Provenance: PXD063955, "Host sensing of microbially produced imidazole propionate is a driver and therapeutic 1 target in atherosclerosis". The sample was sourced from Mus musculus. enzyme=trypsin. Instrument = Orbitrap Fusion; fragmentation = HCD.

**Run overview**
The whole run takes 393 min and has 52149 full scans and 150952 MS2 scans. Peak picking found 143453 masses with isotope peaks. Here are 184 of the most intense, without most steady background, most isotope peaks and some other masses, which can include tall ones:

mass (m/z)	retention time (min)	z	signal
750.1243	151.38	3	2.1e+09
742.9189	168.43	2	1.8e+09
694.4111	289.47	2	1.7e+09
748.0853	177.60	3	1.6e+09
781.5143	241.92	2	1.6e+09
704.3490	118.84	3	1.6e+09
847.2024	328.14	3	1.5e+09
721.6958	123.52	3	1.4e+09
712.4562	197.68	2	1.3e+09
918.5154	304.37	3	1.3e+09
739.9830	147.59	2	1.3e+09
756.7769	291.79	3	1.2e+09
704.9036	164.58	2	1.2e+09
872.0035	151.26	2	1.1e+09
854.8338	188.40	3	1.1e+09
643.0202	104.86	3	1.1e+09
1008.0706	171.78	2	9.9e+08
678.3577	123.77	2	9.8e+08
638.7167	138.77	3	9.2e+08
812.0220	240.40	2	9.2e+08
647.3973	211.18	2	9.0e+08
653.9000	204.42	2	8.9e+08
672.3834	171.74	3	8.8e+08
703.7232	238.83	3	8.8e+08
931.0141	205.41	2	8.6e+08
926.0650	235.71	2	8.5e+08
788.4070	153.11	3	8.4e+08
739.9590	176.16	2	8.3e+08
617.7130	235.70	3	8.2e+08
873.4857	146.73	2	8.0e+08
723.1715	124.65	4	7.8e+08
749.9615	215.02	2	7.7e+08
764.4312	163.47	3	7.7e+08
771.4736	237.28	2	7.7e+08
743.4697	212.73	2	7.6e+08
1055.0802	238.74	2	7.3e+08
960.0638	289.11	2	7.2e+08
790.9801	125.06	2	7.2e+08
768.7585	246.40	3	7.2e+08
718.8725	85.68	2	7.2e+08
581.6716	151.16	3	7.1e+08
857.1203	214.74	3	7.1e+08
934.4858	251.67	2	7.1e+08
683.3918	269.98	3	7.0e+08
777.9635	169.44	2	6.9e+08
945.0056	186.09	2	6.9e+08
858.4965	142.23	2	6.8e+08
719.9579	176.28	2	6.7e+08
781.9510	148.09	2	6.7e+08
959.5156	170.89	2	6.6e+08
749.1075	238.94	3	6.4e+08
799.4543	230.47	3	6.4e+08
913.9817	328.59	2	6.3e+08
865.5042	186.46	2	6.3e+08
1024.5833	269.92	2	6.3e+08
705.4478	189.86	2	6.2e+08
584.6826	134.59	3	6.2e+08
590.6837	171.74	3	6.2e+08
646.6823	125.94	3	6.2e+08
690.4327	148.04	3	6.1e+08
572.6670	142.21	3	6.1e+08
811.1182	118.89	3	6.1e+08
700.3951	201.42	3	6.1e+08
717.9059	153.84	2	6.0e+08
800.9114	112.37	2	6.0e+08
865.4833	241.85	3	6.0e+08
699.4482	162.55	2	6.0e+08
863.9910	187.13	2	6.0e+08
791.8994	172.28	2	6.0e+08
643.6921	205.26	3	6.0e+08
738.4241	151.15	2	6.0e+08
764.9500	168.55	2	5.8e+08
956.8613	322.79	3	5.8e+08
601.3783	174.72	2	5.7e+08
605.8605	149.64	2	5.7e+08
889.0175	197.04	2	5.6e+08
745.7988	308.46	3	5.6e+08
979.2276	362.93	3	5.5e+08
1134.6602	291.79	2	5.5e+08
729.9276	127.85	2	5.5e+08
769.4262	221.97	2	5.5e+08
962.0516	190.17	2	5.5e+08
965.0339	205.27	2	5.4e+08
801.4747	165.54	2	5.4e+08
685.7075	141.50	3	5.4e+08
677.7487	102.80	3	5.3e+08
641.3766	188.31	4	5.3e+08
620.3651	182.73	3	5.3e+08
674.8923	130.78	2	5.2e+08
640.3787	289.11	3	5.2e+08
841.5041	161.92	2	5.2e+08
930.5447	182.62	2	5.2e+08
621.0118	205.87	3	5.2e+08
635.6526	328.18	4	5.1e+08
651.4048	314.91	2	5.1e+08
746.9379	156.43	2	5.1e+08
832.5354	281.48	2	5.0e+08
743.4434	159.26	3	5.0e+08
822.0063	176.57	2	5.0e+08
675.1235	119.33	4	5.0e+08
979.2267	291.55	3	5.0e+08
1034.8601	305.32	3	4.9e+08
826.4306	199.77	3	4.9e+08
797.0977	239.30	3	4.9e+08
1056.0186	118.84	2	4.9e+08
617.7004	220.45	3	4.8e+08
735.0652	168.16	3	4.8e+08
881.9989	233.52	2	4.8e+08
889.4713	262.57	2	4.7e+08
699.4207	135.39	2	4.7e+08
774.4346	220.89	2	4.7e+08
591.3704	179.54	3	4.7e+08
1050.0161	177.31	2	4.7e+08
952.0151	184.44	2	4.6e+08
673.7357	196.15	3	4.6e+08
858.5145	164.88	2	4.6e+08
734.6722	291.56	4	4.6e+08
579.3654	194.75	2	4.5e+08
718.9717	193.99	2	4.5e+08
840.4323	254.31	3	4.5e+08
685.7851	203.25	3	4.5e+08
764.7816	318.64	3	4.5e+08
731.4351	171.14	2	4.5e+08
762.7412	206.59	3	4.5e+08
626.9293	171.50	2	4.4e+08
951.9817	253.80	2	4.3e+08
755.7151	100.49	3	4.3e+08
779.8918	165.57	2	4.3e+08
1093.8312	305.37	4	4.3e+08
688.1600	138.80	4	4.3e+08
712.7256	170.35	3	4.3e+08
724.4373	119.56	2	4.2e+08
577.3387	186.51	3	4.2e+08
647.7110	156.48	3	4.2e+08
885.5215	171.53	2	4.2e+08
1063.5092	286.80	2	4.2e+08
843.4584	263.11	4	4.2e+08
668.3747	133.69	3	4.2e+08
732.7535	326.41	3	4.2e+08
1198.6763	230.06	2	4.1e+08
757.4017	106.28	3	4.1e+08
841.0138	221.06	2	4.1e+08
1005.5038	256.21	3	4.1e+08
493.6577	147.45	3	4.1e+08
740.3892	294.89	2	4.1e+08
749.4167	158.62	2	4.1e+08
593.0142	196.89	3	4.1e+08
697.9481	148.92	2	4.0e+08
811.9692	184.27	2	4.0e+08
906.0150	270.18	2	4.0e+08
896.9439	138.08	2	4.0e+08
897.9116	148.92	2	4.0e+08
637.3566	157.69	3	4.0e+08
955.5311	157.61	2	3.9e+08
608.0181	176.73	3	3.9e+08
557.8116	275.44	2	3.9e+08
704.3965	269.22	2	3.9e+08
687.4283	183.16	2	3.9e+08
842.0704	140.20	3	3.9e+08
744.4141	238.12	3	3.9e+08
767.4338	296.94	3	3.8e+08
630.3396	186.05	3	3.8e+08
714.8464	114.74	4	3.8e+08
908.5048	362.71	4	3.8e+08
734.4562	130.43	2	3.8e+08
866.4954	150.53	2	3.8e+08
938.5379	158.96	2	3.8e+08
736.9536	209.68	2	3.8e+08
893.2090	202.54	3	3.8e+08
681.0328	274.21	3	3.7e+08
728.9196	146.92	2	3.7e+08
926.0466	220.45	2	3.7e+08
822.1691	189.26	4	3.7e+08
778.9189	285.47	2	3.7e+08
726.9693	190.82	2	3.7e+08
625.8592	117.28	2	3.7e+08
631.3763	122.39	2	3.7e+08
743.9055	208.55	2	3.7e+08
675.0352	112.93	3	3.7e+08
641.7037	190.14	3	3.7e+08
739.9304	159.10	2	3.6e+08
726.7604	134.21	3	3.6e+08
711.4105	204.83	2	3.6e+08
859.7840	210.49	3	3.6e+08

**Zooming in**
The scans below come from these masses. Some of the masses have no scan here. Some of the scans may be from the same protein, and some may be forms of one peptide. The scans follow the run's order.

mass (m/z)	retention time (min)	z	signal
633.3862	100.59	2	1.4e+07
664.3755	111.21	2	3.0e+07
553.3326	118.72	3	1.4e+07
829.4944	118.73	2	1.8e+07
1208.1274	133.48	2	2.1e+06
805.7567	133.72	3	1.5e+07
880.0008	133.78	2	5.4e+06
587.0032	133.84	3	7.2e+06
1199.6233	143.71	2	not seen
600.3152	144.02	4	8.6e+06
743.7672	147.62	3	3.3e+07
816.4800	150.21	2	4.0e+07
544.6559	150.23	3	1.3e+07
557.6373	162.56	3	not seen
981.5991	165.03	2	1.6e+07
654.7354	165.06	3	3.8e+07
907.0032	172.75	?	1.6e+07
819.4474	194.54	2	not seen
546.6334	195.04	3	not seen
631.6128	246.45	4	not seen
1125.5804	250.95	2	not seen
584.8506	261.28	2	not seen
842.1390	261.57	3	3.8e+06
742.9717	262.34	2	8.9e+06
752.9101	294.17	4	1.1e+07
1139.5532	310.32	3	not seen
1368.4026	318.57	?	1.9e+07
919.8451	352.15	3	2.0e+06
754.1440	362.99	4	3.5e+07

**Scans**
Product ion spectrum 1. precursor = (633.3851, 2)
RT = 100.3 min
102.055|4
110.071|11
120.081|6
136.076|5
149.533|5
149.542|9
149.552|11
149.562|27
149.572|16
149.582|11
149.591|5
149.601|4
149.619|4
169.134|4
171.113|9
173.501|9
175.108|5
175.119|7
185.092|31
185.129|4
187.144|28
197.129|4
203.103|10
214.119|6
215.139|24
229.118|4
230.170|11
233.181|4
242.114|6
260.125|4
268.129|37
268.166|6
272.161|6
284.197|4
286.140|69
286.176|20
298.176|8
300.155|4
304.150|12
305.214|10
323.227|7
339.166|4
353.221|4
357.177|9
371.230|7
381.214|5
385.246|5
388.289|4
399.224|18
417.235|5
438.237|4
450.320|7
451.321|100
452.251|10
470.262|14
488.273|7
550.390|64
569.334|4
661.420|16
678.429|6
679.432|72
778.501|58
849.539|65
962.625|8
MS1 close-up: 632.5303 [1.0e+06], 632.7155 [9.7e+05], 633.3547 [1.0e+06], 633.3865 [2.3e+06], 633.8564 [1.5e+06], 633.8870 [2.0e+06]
Identified fragments:
451.321  y1
550.390  y2
679.432  y3
778.501  y4
849.539  y5
962.625  y6
203.103  b2
304.150  b3
417.235  b4
488.273  b5
661.420  y3-H2O
185.092  b2-H2O
286.140  b3-H2O
399.224  b4-H2O
470.262  b5-H2O
569.334  b6-H2O
175.108  a2
171.113  AV internal
185.129  IA internal
187.144  TI-CO internal
197.129  TI-H2O internal
215.139  TI internal
229.118  VE internal
268.166  TIA-H2O internal
284.197  IAV internal
286.176  TIA internal
300.155  AVE internal
385.246  TIAV internal
102.055  E immonium
305.214  tag ion
Possible identities:
- TTTIAVEVK[TMTpro] 99%

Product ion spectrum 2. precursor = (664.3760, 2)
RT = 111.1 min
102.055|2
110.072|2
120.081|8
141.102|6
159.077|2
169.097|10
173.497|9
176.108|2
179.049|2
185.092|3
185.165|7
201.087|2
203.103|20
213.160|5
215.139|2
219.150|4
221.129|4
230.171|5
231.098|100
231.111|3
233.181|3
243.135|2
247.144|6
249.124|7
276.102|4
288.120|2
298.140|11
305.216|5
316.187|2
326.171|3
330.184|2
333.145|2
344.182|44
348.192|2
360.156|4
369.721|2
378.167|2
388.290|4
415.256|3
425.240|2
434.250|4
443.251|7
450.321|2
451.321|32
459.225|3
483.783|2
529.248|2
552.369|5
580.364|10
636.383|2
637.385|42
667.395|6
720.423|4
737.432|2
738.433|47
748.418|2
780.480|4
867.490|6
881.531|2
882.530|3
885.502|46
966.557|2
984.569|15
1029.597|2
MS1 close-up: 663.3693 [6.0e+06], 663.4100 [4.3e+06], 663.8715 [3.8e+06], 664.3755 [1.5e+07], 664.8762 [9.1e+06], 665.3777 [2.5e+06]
Identified fragments:
451.321  y1
580.364  y2
637.385  y3
738.433  y4
369.721  y4^2+
885.502  y5
984.569  y6
231.098  b2
344.182  b3
443.251  b4
720.423  y4-H2O
867.490  y5-H2O
434.250  y5-H2O^2+
966.557  y6-H2O
483.783  y6-H2O^2+
326.171  b3-H2O
425.240  b4-H2O
203.103  a2
316.187  a3
415.256  a4
159.077  TG internal
185.165  IV-CO internal
213.160  IV internal
215.139  EI-CO internal
219.150  VF-CO internal
221.129  FT-CO internal
231.111  FT-H2O internal
243.135  EI internal
247.144  VF internal
249.124  FT internal
288.120  TGE internal
330.184  VFT-H2O internal
348.192  VFT internal
102.055  E immonium
120.081  F immonium
305.216  tag ion
Possible identities:
- TEIVFTGEK[TMTpro] 99%

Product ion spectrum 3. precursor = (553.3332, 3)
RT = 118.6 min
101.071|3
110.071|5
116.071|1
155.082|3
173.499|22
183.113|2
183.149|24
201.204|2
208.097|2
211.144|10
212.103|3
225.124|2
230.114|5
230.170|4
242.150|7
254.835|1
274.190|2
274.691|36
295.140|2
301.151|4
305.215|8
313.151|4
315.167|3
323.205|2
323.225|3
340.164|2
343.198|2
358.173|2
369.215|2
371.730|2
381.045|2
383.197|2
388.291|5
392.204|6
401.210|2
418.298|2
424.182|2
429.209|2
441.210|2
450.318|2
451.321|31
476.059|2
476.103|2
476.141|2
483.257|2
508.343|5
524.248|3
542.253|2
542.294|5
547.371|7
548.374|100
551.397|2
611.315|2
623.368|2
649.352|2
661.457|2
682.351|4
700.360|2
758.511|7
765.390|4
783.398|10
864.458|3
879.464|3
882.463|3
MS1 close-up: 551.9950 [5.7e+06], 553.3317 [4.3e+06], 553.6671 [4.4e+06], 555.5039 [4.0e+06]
Identified fragments:
451.321  y1
548.374  y2
274.691  y2^2+
661.457  y3
758.511  y4
242.150  b2
343.198  b3
542.294  b5
700.360  b7
225.124  b2-NH3
611.315  b6-H2O
682.351  b7-H2O
783.398  b8-H2O
882.463  b9-H2O
183.149  PI-CO internal
211.144  PI internal
212.103  QT-H2O internal
230.114  QT internal
301.151  TQA internal
340.164  QTQ-H2O internal
358.173  QTQ internal
369.215  ATVP internal
429.209  QTQA internal
101.071  Q immonium
305.215  tag ion
Possible identities:
- LQTQASATVPIPK[TMTpro] 99%

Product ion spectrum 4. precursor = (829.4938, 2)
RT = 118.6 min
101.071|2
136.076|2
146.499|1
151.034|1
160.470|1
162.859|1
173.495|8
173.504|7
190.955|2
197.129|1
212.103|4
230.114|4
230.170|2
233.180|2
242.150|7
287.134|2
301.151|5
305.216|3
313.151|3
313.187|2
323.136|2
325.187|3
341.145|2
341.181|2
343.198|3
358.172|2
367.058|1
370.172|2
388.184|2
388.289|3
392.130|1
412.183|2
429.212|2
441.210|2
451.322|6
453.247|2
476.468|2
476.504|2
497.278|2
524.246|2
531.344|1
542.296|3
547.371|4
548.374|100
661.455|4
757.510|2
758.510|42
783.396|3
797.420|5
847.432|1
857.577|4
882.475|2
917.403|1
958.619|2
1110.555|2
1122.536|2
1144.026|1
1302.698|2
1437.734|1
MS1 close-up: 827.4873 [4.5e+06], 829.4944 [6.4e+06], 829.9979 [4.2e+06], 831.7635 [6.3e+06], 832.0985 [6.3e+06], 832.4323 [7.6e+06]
Same neutral mass as scan 3, at another charge and at about the same time. The peaks in common include scan 3's b2, b3, b5, y1, y2, y3 and y4.
Identified fragments:
451.322  y1
548.374  y2
661.455  y3
758.510  y4
857.577  y5
958.619  y6
242.150  b2
343.198  b3
542.296  b5
531.344  y2-NH3
325.187  b3-H2O
453.247  b4-H2O
783.396  b8-H2O
882.475  b9-H2O
197.129  VP internal
212.103  QT-H2O internal
230.114  QT internal
287.134  QAS internal
301.151  TQA internal
358.172  QTQ internal
388.184  TQAS internal
429.212  QTQA internal
101.071  Q immonium
305.216  tag ion
Possible identities:
- LQTQASATVPIPK[TMTpro] 99%

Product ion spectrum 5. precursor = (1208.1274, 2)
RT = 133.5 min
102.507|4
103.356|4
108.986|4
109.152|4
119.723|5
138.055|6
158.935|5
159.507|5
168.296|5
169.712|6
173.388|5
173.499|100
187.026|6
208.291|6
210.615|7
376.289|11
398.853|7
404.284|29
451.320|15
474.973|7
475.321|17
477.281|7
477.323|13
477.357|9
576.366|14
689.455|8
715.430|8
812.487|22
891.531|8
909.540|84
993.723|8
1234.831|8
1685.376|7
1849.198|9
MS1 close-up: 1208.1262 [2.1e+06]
Identified fragments:
451.320  y1
715.430  y3
812.487  y4
909.540  y5
404.284  b1
475.321  b2
576.366  b3
689.455  b4
891.531  y5-H2O
376.289  a1
Possible identities:
- [TMTpro]-VATLNSEEENDPPTYK[TMTpro] 99%

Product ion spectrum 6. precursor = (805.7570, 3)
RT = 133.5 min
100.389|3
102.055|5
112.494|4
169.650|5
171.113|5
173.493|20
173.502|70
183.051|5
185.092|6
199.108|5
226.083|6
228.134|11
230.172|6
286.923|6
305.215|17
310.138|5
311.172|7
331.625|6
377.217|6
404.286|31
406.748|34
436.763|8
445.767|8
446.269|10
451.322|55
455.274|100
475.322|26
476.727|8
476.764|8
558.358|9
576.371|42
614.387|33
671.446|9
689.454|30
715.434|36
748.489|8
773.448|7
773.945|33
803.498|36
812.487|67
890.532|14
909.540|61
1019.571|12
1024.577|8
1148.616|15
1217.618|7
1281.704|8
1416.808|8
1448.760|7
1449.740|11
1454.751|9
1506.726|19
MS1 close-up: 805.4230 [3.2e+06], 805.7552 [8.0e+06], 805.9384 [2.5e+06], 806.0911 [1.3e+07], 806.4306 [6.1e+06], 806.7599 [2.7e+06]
The same neutral mass as scan 5, at another charge and at about the same time. Recurring here: that scan's b1, b2, b3, b4, y1, y3, y4 and y5.
Identified fragments:
451.322  y1
614.387  y2
715.434  y3
812.487  y4
406.748  y4^2+
909.540  y5
455.274  y5^2+
1024.577  y6
404.286  b1
475.322  b2
576.371  b3
689.454  b4
803.498  b5
890.532  b6
1019.571  b7
1148.616  b8
1506.726  b11
446.269  y5-H2O^2+
558.358  b3-H2O
671.446  b4-H2O
171.113  PT-CO internal
199.108  PT internal
228.134  LN internal
102.055  E immonium
305.215  tag ion
Possible identities:
- [TMTpro]-VATLNSEEENDPPTYK[TMTpro] 99%

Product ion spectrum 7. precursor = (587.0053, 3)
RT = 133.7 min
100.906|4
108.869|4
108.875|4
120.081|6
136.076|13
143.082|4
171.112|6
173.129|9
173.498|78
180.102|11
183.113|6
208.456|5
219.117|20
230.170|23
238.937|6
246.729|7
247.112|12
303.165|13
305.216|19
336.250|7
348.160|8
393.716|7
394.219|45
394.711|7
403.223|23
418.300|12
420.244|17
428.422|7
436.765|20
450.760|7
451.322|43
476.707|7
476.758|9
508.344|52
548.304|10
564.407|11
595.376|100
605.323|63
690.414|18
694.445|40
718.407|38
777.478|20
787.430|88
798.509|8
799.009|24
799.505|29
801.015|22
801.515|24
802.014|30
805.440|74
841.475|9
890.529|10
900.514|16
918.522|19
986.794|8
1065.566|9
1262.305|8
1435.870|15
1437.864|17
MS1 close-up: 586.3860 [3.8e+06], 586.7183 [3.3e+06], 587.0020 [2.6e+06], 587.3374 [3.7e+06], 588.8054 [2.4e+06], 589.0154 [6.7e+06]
Identified fragments:
451.322  y1
508.344  y2
595.376  y3
694.445  y4
841.475  y5
420.244  b1
548.304  b2
605.323  b3
718.407  b4
805.440  b5
918.522  b6
1065.566  b7
777.478  y5-CH4SO
787.430  b5-H2O
900.514  b6-H2O
690.414  a4
890.529  a6
171.112  GL internal
219.117  M[Oxidation]V-CO internal
247.112  M[Oxidation]V internal
348.160  SIM[Oxidation] internal
305.216  tag ion
Possible identities:
- [TMTpro]-DQGLSIM[Oxidation]VSGK[TMTpro] 99%

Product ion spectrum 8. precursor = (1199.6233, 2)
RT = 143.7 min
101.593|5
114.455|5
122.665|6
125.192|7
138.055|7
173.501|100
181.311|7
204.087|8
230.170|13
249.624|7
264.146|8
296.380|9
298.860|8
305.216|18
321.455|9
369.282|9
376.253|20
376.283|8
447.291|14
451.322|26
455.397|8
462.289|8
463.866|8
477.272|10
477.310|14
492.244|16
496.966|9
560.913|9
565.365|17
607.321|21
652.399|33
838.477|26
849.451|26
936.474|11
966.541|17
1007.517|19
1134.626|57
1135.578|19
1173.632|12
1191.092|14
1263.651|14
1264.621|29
Identified fragments:
451.322  y1
565.365  y2
652.399  y3
838.477  y4
966.541  y6
1134.626  y8
376.253  b1
447.291  b2
607.321  b3
849.451  b5
936.474  b6
1007.517  b7
1135.578  b8
1264.621  b9
305.216  tag ion
Possible identities:
- [TMTpro]-AAC[Carbamidomethyl]LESAQEPAGAWSNK[TMTpro] 99%

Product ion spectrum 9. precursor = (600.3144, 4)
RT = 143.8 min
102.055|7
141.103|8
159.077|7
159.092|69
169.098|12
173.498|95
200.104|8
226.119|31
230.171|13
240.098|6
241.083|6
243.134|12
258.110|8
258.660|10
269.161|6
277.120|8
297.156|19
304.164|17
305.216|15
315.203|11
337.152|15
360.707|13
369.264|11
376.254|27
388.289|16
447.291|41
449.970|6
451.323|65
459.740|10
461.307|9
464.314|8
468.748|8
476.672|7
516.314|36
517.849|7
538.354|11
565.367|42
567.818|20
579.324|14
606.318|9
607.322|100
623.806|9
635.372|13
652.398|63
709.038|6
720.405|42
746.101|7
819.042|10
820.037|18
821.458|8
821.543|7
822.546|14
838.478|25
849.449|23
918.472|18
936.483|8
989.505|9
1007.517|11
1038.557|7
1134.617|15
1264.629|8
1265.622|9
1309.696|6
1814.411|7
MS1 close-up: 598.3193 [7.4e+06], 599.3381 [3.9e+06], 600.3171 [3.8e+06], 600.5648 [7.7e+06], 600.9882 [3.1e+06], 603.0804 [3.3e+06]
The same neutral mass as scan 8, in a different charge state and at about the same time. The peaks in common include that scan's b5, b6, b7, b9, y1, y2, y3 and y4.
Identified fragments:
451.323  y1
565.367  y2
652.398  y3
838.478  y4
567.818  y8^2+
376.254  b1
447.291  b2
607.322  b3
720.405  b4
849.449  b5
936.483  b6
1007.517  b7
1264.629  b9
635.372  y3-NH3
821.458  y4-NH3
918.472  b6-H2O
989.505  b7-H2O
579.324  a3
141.103  PA-CO internal
159.077  SA internal
169.098  PA internal
200.104  AQ internal
226.119  PAG internal
240.098  QE-H2O internal
243.134  LE internal
258.110  QE internal
297.156  PAGA internal
102.055  E immonium
159.092  W immonium
305.216  tag ion
1265.622  b9 13C
Possible identities:
- [TMTpro]-AAC[Carbamidomethyl]LESAQEPAGAWSNK[TMTpro] 99%

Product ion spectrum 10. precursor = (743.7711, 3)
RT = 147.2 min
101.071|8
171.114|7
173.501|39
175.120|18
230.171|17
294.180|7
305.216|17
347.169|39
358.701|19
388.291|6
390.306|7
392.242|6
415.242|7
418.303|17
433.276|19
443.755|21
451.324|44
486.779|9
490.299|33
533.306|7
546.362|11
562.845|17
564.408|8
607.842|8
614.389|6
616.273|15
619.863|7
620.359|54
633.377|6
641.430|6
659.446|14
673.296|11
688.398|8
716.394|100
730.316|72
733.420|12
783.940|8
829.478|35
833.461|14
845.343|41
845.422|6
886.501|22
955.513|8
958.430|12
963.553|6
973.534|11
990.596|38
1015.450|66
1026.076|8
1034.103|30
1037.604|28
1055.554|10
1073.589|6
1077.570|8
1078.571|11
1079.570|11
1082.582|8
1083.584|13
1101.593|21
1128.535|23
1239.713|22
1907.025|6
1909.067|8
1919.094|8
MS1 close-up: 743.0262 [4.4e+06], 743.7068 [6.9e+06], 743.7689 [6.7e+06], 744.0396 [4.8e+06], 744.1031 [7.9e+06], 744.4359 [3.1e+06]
Identified fragments:
451.324  y1
564.408  y2
990.596  y6
418.303  b1
546.362  b2
659.446  b3
562.845  b7^2+
1239.713  b8
620.359  b8^2+
833.461  b12^2+
641.430  b3-H2O
390.306  a1
101.071  Q immonium
305.216  tag ion
Possible identities:
- [TMTpro]-IQIPRPDDPSNQIK[TMTpro] 99%
Probably mixed in: [TMTpro]-QGPELGSQLGLDGGPGDGDR (3+, m/z 743.71): y1 175.120, y3 347.169, b2 490.299, y6 616.273, y7 673.296, b4 716.394, y8 730.316, b5 829.478, y9 845.343, b6 886.501, y10 958.430, b7 973.534, y11 1015.450, b8 1101.593, y12 1128.535

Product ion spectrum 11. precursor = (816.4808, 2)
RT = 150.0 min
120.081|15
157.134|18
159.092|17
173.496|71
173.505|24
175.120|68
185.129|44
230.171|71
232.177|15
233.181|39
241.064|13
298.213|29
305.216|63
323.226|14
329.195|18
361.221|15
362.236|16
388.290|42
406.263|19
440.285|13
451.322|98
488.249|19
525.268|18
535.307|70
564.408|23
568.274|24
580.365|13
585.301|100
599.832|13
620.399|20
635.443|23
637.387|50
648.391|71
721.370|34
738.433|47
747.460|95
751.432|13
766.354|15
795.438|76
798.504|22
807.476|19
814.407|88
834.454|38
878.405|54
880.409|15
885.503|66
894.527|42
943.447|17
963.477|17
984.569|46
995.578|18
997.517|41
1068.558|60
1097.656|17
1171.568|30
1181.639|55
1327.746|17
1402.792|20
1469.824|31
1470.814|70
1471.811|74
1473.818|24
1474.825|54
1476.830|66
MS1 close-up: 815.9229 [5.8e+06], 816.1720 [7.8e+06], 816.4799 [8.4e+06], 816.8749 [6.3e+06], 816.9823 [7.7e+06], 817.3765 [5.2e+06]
Compared with scan 2, the neutral mass is about 304.21 Da heavier. The peaks in common include that scan's y1, y2, y3, y4, y5 and y6. Shifted by that mass: scan 2's b2 to 535.307, b3 to 648.391, b4 to 747.460.
Identified fragments:
451.322  y1
580.365  y2
637.387  y3
738.433  y4
885.503  y5
984.569  y6
1097.656  y7
406.263  b1
535.307  b2
648.391  b3
747.460  b4
894.527  b5
995.578  b6
1181.639  b8
620.399  a3
807.476  precursor-H2O^2+
120.081  F immonium
305.216  tag ion
Possible identities:
- [TMTpro]-TEIVFTGEK[TMTpro] 99%
Probably mixed in: [TMTpro]-WC[Carbamidomethyl]DK[TMTpro]SDEDDWSK[TMTpro]PLPPSER (4+, m/z 815.67): y1 175.120, y4 488.249, y5 585.301, b3 766.354, y7 795.438

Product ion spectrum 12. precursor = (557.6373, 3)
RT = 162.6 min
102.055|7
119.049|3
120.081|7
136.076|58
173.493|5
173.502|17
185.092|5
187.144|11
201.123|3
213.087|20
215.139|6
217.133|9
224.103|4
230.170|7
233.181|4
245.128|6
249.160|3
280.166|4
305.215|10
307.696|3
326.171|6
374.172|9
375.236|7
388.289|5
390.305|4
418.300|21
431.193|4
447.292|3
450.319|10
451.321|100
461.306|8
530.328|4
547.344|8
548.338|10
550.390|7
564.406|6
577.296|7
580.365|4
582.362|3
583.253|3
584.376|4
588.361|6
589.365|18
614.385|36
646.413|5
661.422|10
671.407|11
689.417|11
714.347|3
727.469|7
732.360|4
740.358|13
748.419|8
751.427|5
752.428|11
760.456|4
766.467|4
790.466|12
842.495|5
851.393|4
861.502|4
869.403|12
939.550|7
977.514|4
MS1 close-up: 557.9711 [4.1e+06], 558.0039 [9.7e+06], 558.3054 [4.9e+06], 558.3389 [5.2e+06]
Identified fragments:
375.236  y3
577.296  y5
740.358  y6
869.403  y7
418.300  b1
689.417  b4
245.128  y2-NH3
851.393  y7-H2O
584.376  b3-H2O
671.407  b4-H2O
390.305  a1
661.422  a4
102.055  E immonium
136.076  Y immonium
305.215  tag ion
Possible identities:
- [TMTpro]-LPSSIEYSDLSR 99%

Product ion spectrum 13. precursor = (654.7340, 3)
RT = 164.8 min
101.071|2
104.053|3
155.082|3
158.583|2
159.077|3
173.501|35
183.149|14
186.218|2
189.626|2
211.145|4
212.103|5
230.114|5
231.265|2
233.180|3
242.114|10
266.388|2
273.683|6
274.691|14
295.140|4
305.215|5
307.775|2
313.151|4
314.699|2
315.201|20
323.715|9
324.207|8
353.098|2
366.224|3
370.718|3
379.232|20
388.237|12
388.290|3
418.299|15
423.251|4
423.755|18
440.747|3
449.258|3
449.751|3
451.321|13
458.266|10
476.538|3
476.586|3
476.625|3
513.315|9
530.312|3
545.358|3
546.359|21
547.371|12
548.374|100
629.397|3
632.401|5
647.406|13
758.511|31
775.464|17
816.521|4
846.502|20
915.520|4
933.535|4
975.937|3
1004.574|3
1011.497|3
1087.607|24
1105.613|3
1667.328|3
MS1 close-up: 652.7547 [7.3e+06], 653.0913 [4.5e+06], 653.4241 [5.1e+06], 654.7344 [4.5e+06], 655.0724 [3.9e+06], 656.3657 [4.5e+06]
Against scan 3, the neutral mass is about 304.20 Da heavier. Recurring here: scan 3's y1, y2, y2^2+ and y4. Shifted by that mass: scan 3's b2 to 546.359, b3 to 647.406, b5 to 846.502, b7 to 1004.574.
Identified fragments:
451.321  y1
548.374  y2
274.691  y2^2+
758.511  y4
418.299  b1
546.359  b2
647.406  b3
775.464  b4
846.502  b5
933.535  b6
1004.574  b7
1105.613  b8
629.397  b3-H2O
915.520  b6-H2O
1087.607  b8-H2O
159.077  AS internal
183.149  PI-CO internal
211.145  PI internal
212.103  QT-H2O internal
230.114  QT internal
101.071  Q immonium
305.215  tag ion
Possible identities:
- [TMTpro]-LQTQASATVPIPK[TMTpro] 99%

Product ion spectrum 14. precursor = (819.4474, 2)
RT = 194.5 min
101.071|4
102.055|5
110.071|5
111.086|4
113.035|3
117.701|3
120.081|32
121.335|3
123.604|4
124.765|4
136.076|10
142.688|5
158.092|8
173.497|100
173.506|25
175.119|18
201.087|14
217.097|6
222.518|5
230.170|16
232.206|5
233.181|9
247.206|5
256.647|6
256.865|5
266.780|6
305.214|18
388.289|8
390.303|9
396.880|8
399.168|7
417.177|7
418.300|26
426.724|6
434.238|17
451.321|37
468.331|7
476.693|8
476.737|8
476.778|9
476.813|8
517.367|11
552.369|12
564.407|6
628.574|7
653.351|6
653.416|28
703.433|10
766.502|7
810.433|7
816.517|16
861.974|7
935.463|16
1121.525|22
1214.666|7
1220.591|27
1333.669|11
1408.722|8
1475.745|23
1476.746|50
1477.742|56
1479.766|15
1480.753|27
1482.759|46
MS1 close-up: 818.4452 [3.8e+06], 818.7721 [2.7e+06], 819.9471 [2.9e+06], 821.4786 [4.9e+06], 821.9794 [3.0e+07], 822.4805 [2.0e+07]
Identified fragments:
175.119  y1
434.238  y4
935.463  y8
1121.525  y10
1220.591  y11
418.300  b1
517.367  b2
703.433  b4
816.517  b5
158.092  y1-NH3
390.303  a1
810.433  precursor-H2O^2+
101.071  Q immonium
102.055  E immonium
305.214  tag ion
Possible identities:
- [TMTpro]-LVGEIMQETGTR 99%

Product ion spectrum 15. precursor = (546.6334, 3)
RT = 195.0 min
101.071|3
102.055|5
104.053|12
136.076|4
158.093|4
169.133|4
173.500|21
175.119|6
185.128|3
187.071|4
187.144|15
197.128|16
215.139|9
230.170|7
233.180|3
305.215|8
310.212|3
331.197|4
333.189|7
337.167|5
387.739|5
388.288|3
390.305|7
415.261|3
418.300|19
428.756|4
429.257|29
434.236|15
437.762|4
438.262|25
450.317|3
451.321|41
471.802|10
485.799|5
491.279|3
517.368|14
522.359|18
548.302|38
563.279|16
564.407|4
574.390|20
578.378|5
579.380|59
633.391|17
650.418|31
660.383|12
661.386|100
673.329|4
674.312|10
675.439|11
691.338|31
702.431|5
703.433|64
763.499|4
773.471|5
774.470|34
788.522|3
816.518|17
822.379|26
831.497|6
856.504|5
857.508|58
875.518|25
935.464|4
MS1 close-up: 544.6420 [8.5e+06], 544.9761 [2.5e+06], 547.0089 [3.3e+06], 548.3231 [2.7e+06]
The same neutral mass as scan 14, in a different charge state and at about the same time. Recurring here: scan 14's b1, b2, b4, b5, y1, y4 and y8.
Identified fragments:
175.119  y1
333.189  y3
434.236  y4
563.279  y5
691.338  y6
822.379  y7
935.464  y8
418.300  b1
517.368  b2
574.390  b3
703.433  b4
816.518  b5
158.093  y1-NH3
673.329  y6-H2O
674.312  y6-NH3
337.167  y6-H2O^2+
390.305  a1
675.439  a4
788.522  a5
101.071  Q immonium
102.055  E immonium
104.053  M immonium
305.215  tag ion
Possible identities:
- [TMTpro]-LVGEIMQETGTR 99%
Probably mixed in: [TMTpro]-EGGLLTLAGAK[TMTpro] (3+, m/z 546.68): y1 451.321, b2 491.279, y2 522.359, b3 548.302, y3 579.380, y4 650.418, b4 661.386, y5 763.499, b5 774.470, b6 875.518

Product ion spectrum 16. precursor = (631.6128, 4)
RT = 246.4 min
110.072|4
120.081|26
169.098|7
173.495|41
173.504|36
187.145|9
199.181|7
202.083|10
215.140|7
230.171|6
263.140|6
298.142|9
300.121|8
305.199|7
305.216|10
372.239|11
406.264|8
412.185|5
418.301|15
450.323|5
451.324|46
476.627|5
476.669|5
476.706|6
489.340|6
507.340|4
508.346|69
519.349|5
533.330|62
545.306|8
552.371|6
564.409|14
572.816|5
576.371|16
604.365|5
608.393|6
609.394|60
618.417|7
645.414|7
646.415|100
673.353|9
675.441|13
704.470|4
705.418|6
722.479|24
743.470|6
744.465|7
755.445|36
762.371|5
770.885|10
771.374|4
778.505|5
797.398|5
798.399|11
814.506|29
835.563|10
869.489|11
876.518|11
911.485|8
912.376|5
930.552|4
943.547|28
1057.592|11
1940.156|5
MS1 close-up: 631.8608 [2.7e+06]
Identified fragments:
451.324  y1
508.346  y2
609.394  y3
305.199  y3^2+
722.479  y4
835.563  y5
418.301  b1
533.330  b2
646.415  b3
743.470  b4
814.506  b5
943.547  b6
1057.592  b7
704.470  y4-H2O
618.417  a3
169.098  PA internal
187.145  TI-CO internal
202.083  NS internal
215.140  TI internal
298.142  PAE internal
412.185  PAEN internal
305.216  tag ion
Possible identities:
- [TMTpro]-IDLPAENSNSETIIITGK[TMTpro] 99%
Probably mixed in: [TMTpro]-TIGVSNFNPLQIER (3+, m/z 631.36): b2 519.349, y4 545.306, b3 576.371, b4 675.441, y6 755.445, y7 869.489, b6 876.518

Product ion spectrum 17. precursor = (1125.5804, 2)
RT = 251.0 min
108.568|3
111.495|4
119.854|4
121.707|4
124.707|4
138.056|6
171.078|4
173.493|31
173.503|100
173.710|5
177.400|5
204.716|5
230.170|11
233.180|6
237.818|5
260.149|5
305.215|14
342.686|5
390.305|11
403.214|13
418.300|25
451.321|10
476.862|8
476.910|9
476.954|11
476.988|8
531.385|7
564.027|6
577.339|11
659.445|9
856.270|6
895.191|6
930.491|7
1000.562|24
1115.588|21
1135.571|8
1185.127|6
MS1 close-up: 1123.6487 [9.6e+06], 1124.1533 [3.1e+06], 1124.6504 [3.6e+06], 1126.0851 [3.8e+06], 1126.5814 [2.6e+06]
Identified fragments:
403.214  y3
1000.562  y9
1115.588  y10
418.300  b1
531.385  b2
659.445  b3
1135.571  b7
390.305  a1
305.215  tag ion
Possible identities:
- [TMTpro]-LLQNC[Carbamidomethyl]SDDSLNVALPMR 90%

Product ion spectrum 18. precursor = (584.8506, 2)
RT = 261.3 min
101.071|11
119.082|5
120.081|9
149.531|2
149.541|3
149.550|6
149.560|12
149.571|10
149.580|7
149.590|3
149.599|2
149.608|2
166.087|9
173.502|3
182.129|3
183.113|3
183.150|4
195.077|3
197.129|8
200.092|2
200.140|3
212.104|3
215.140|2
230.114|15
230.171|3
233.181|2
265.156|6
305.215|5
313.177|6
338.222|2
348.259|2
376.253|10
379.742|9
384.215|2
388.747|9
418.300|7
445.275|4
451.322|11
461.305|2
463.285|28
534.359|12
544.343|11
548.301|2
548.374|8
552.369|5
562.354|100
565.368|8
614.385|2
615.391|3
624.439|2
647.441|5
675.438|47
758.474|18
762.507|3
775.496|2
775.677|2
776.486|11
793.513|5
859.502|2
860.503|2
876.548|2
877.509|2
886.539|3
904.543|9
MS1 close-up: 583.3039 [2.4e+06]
Identified fragments:
166.087  y1
265.156  y2
376.253  b1
463.285  b2
562.354  b3
675.438  b4
776.486  b5
904.543  b6
445.275  b2-H2O
544.343  b3-H2O
758.474  b5-H2O
886.539  b6-H2O
348.259  a1
534.359  a3
647.441  a4
876.548  a6
197.129  IT-H2O internal
212.104  TQ-H2O internal
215.140  IT internal
230.114  TQ internal
101.071  Q immonium
120.081  F immonium
305.215  tag ion
Possible identities:
- [TMTpro]-ASVITQVF 99%

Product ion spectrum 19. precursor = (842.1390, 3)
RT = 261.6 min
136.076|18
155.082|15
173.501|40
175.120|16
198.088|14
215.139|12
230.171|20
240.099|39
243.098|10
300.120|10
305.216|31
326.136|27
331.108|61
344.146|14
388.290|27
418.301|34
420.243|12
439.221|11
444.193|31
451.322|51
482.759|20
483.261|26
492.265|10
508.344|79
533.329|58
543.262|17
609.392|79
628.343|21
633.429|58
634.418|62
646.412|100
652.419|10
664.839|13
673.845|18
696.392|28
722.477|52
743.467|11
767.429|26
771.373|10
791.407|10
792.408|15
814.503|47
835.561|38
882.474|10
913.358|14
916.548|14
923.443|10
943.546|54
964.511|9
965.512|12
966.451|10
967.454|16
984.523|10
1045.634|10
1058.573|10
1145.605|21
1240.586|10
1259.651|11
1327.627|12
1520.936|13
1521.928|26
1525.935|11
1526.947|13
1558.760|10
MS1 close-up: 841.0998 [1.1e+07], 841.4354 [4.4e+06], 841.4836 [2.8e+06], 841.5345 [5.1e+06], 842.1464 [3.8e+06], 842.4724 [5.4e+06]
Against scan 16, the neutral mass is about 0.97 Da heavier. Recurring here: scan 16's b4, b5, b6, y1, y2, y3, y4 and y5. Shifted by that mass: that scan's b7 to 1058.573.
Identified fragments:
451.322  y1
508.344  y2
609.392  y3
722.477  y4
835.561  y5
418.301  b1
533.329  b2
646.412  b3
743.467  b4
814.503  b5
943.546  b6
1058.573  b7
1145.605  b8
1259.651  b9
882.474  y14-H2O^2+
1558.760  b12-H2O
215.139  TI internal
305.216  tag ion
Possible identities:
- [TMTpro]-IDLPAEN[Deamidated]SNSETIIITGK[TMTpro] 98%

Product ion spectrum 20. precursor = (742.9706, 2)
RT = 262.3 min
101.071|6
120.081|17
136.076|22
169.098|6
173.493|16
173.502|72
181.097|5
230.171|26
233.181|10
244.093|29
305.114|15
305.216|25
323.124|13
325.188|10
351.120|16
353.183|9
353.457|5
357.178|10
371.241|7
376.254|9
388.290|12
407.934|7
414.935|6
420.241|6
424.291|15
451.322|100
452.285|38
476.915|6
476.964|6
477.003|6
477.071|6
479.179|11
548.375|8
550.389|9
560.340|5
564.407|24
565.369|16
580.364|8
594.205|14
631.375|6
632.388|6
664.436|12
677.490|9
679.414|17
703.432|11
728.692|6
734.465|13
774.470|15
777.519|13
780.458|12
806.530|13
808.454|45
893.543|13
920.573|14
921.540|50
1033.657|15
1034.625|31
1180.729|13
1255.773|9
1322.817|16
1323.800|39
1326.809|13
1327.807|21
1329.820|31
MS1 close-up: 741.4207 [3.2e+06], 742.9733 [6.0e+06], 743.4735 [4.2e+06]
Identified fragments:
451.322  y1
564.407  y2
677.490  y3
806.530  y4
920.573  y5
1033.657  y6
452.285  b1
565.369  b2
679.414  b3
808.454  b4
921.540  b5
1034.625  b6
424.291  a1
780.458  a4
893.543  a5
734.465  precursor-NH3^2+
357.178  LNE internal
120.081  F immonium
305.216  tag ion
Possible identities:
- [TMTpro]-FLNELLK[TMTpro] 65%
- [TMTpro]-FLNELIK[TMTpro] 35%
These differ only by I and L, which have the same mass.

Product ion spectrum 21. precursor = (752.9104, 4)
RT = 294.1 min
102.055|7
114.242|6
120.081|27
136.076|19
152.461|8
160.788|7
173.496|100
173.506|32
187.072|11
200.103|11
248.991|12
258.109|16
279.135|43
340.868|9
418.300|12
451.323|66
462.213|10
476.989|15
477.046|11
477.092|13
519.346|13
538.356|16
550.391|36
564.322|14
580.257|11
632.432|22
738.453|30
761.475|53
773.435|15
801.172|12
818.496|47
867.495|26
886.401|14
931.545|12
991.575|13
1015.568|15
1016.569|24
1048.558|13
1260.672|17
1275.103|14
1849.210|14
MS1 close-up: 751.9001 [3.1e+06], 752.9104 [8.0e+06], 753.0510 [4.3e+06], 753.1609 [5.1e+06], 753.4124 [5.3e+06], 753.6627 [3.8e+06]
Identified fragments:
451.323  y1
550.391  y2
738.453  y4
867.495  y5
418.300  b1
519.346  b2
632.432  b3
761.475  b4
818.496  b5
1260.672  b9
102.055  E immonium
Possible identities:
- [TMTpro]-ITLEGPTEDVNVAQEQIEGMVK[TMTpro] 90%

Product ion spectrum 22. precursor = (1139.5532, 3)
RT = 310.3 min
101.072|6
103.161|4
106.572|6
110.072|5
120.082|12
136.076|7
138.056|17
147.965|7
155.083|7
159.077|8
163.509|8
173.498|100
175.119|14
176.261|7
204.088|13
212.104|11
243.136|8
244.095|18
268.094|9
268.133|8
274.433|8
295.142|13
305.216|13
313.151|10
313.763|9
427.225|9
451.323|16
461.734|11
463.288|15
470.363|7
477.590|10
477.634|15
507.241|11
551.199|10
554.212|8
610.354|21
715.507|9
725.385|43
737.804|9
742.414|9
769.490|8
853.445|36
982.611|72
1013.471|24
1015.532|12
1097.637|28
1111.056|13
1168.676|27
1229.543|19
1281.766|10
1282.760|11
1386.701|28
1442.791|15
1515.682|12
Identified fragments:
175.119  y1
982.611  y9
1097.637  y10
1168.676  y11
1281.766  y12
463.288  b2
610.354  b3
725.385  b4
853.445  b5
1013.471  b6
1229.543  b8
1515.682  b11
212.104  PGG internal
244.095  ADG internal
313.151  PGGT internal
551.199  FDQC[Carbamidomethyl] internal
101.072  Q immonium
120.082  F immonium
305.216  tag ion
1282.760  y12 13C
Possible identities:
- [TMTpro]-SAFDQC[Carbamidomethyl]TDSAQPGGTFC[Carbamidomethyl]LADGPNLTLLVR isolated at M+1 80%
- [TMTpro]-SAFDQC[Carbamidomethyl]TDSAQ[Deamidated]PGGTFC[Carbamidomethyl]LADGPNLTLLVR 10%
A deamidated peptide is hard to tell from a heavier isotope of the unmodified one.

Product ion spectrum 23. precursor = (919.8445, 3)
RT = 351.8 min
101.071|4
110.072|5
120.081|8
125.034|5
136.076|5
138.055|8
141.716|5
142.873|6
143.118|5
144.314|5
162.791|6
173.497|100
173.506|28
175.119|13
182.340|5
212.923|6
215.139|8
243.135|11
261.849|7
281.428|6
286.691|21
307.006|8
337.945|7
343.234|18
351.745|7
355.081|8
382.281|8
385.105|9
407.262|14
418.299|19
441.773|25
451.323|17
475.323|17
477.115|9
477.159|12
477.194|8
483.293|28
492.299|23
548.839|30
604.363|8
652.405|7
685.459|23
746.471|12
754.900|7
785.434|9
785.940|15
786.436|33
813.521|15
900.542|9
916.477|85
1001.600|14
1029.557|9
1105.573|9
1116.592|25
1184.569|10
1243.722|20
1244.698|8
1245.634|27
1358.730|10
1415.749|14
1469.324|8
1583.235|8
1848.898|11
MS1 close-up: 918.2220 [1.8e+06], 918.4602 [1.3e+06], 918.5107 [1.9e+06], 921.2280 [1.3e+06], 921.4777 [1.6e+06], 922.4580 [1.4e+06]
Identified fragments:
175.119  y1
916.477  y8
1029.557  y9
1116.592  y10
1245.634  y11
1358.730  y12
1415.749  y13
418.299  b1
475.323  b2
685.459  b4
813.521  b5
900.542  b6
1001.600  b7
1243.722  b9
101.071  Q immonium
Possible identities:
- [TMTpro]-IGPLQSTLEVGLESLPLSVSEER 99%

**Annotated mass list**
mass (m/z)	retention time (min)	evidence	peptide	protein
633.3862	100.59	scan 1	TTTIAVEVK[TMTpro]	Hdlbp
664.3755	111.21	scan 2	TEIVFTGEK[TMTpro]	Hdlbp
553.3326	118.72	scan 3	LQTQASATVPIPK[TMTpro]	Hdlbp
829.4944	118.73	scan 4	LQTQASATVPIPK[TMTpro]	Hdlbp
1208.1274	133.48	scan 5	[TMTpro]-VATLNSEEENDPPTYK[TMTpro]	Hdlbp
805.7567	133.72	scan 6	[TMTpro]-VATLNSEEENDPPTYK[TMTpro]	Hdlbp
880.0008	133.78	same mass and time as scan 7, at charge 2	[TMTpro]-DQGLSIM[Oxidation]VSGK[TMTpro]	Hdlbp
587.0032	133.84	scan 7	[TMTpro]-DQGLSIM[Oxidation]VSGK[TMTpro]	Hdlbp
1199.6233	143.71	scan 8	[TMTpro]-AAC[Carbamidomethyl]LESAQEPAGAWSNK[TMTpro]	Hdlbp
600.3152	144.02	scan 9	[TMTpro]-AAC[Carbamidomethyl]LESAQEPAGAWSNK[TMTpro]	Hdlbp
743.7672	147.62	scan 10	[TMTpro]-IQIPRPDDPSNQIK[TMTpro]	Hdlbp
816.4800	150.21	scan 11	[TMTpro]-TEIVFTGEK[TMTpro]	Hdlbp
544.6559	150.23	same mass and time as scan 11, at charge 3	[TMTpro]-TEIVFTGEK[TMTpro]	Hdlbp
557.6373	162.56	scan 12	[TMTpro]-LPSSIEYSDLSR	Ube3c
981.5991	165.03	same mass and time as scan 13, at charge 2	[TMTpro]-LQTQASATVPIPK[TMTpro]	Hdlbp
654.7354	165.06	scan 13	[TMTpro]-LQTQASATVPIPK[TMTpro]	Hdlbp
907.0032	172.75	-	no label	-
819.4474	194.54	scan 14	[TMTpro]-LVGEIMQETGTR	Hdlbp
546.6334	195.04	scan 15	[TMTpro]-LVGEIMQETGTR	Hdlbp
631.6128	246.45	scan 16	[TMTpro]-IDLPAENSNSETIIITGK[TMTpro]	Hdlbp
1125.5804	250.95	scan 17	[TMTpro]-LLQNC[Carbamidomethyl]SDDSLNVALPMR	Ube3c
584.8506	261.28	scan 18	[TMTpro]-ASVITQVF	Hdlbp
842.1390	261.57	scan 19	[TMTpro]-IDLPAEN[Deamidated]SNSETIIITGK[TMTpro]	Hdlbp
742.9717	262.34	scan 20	[TMTpro]-FLNELLK[TMTpro] (I or L uncertain)	Ube3c (or a close relative)
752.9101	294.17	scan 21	[TMTpro]-ITLEGPTEDVNVAQEQIEGMVK[TMTpro]	Hdlbp
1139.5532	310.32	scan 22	[TMTpro]-SAFDQC[Carbamidomethyl]TDSAQPGGTFC[Carbamidomethyl]LADGPNLTLLVR isolated at M+1 (uncertain)	Ube3c
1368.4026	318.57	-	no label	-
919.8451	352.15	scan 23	[TMTpro]-IGPLQSTLEVGLESLPLSVSEER	Ube3c
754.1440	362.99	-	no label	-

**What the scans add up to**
- Scans 1, 2, 3, 4, 5, 6, 7, 8, 9, 10, 11, 13, 14, 15, 16, 18, 19 and 21: 11 peptides of Vigilin (Hdlbp, Q8VDJ3). These scans cover residues 26-41, 51-67, 73-80, 122-132, 147-159, 184-197, 244-255, 266-274, 295-303, 408-429 and 615-632 of its 1268 residues.
- Scans 12, 17, 20, 22 and 23: 5 peptides of Ubiquitin-protein ligase E3C (Ube3c, Q80U95). These scans cover residues 71-99, 154-170, 219-230, 659-681 and 776-782 of its 1083 residues. 1 of the peptides could also come from a close relative.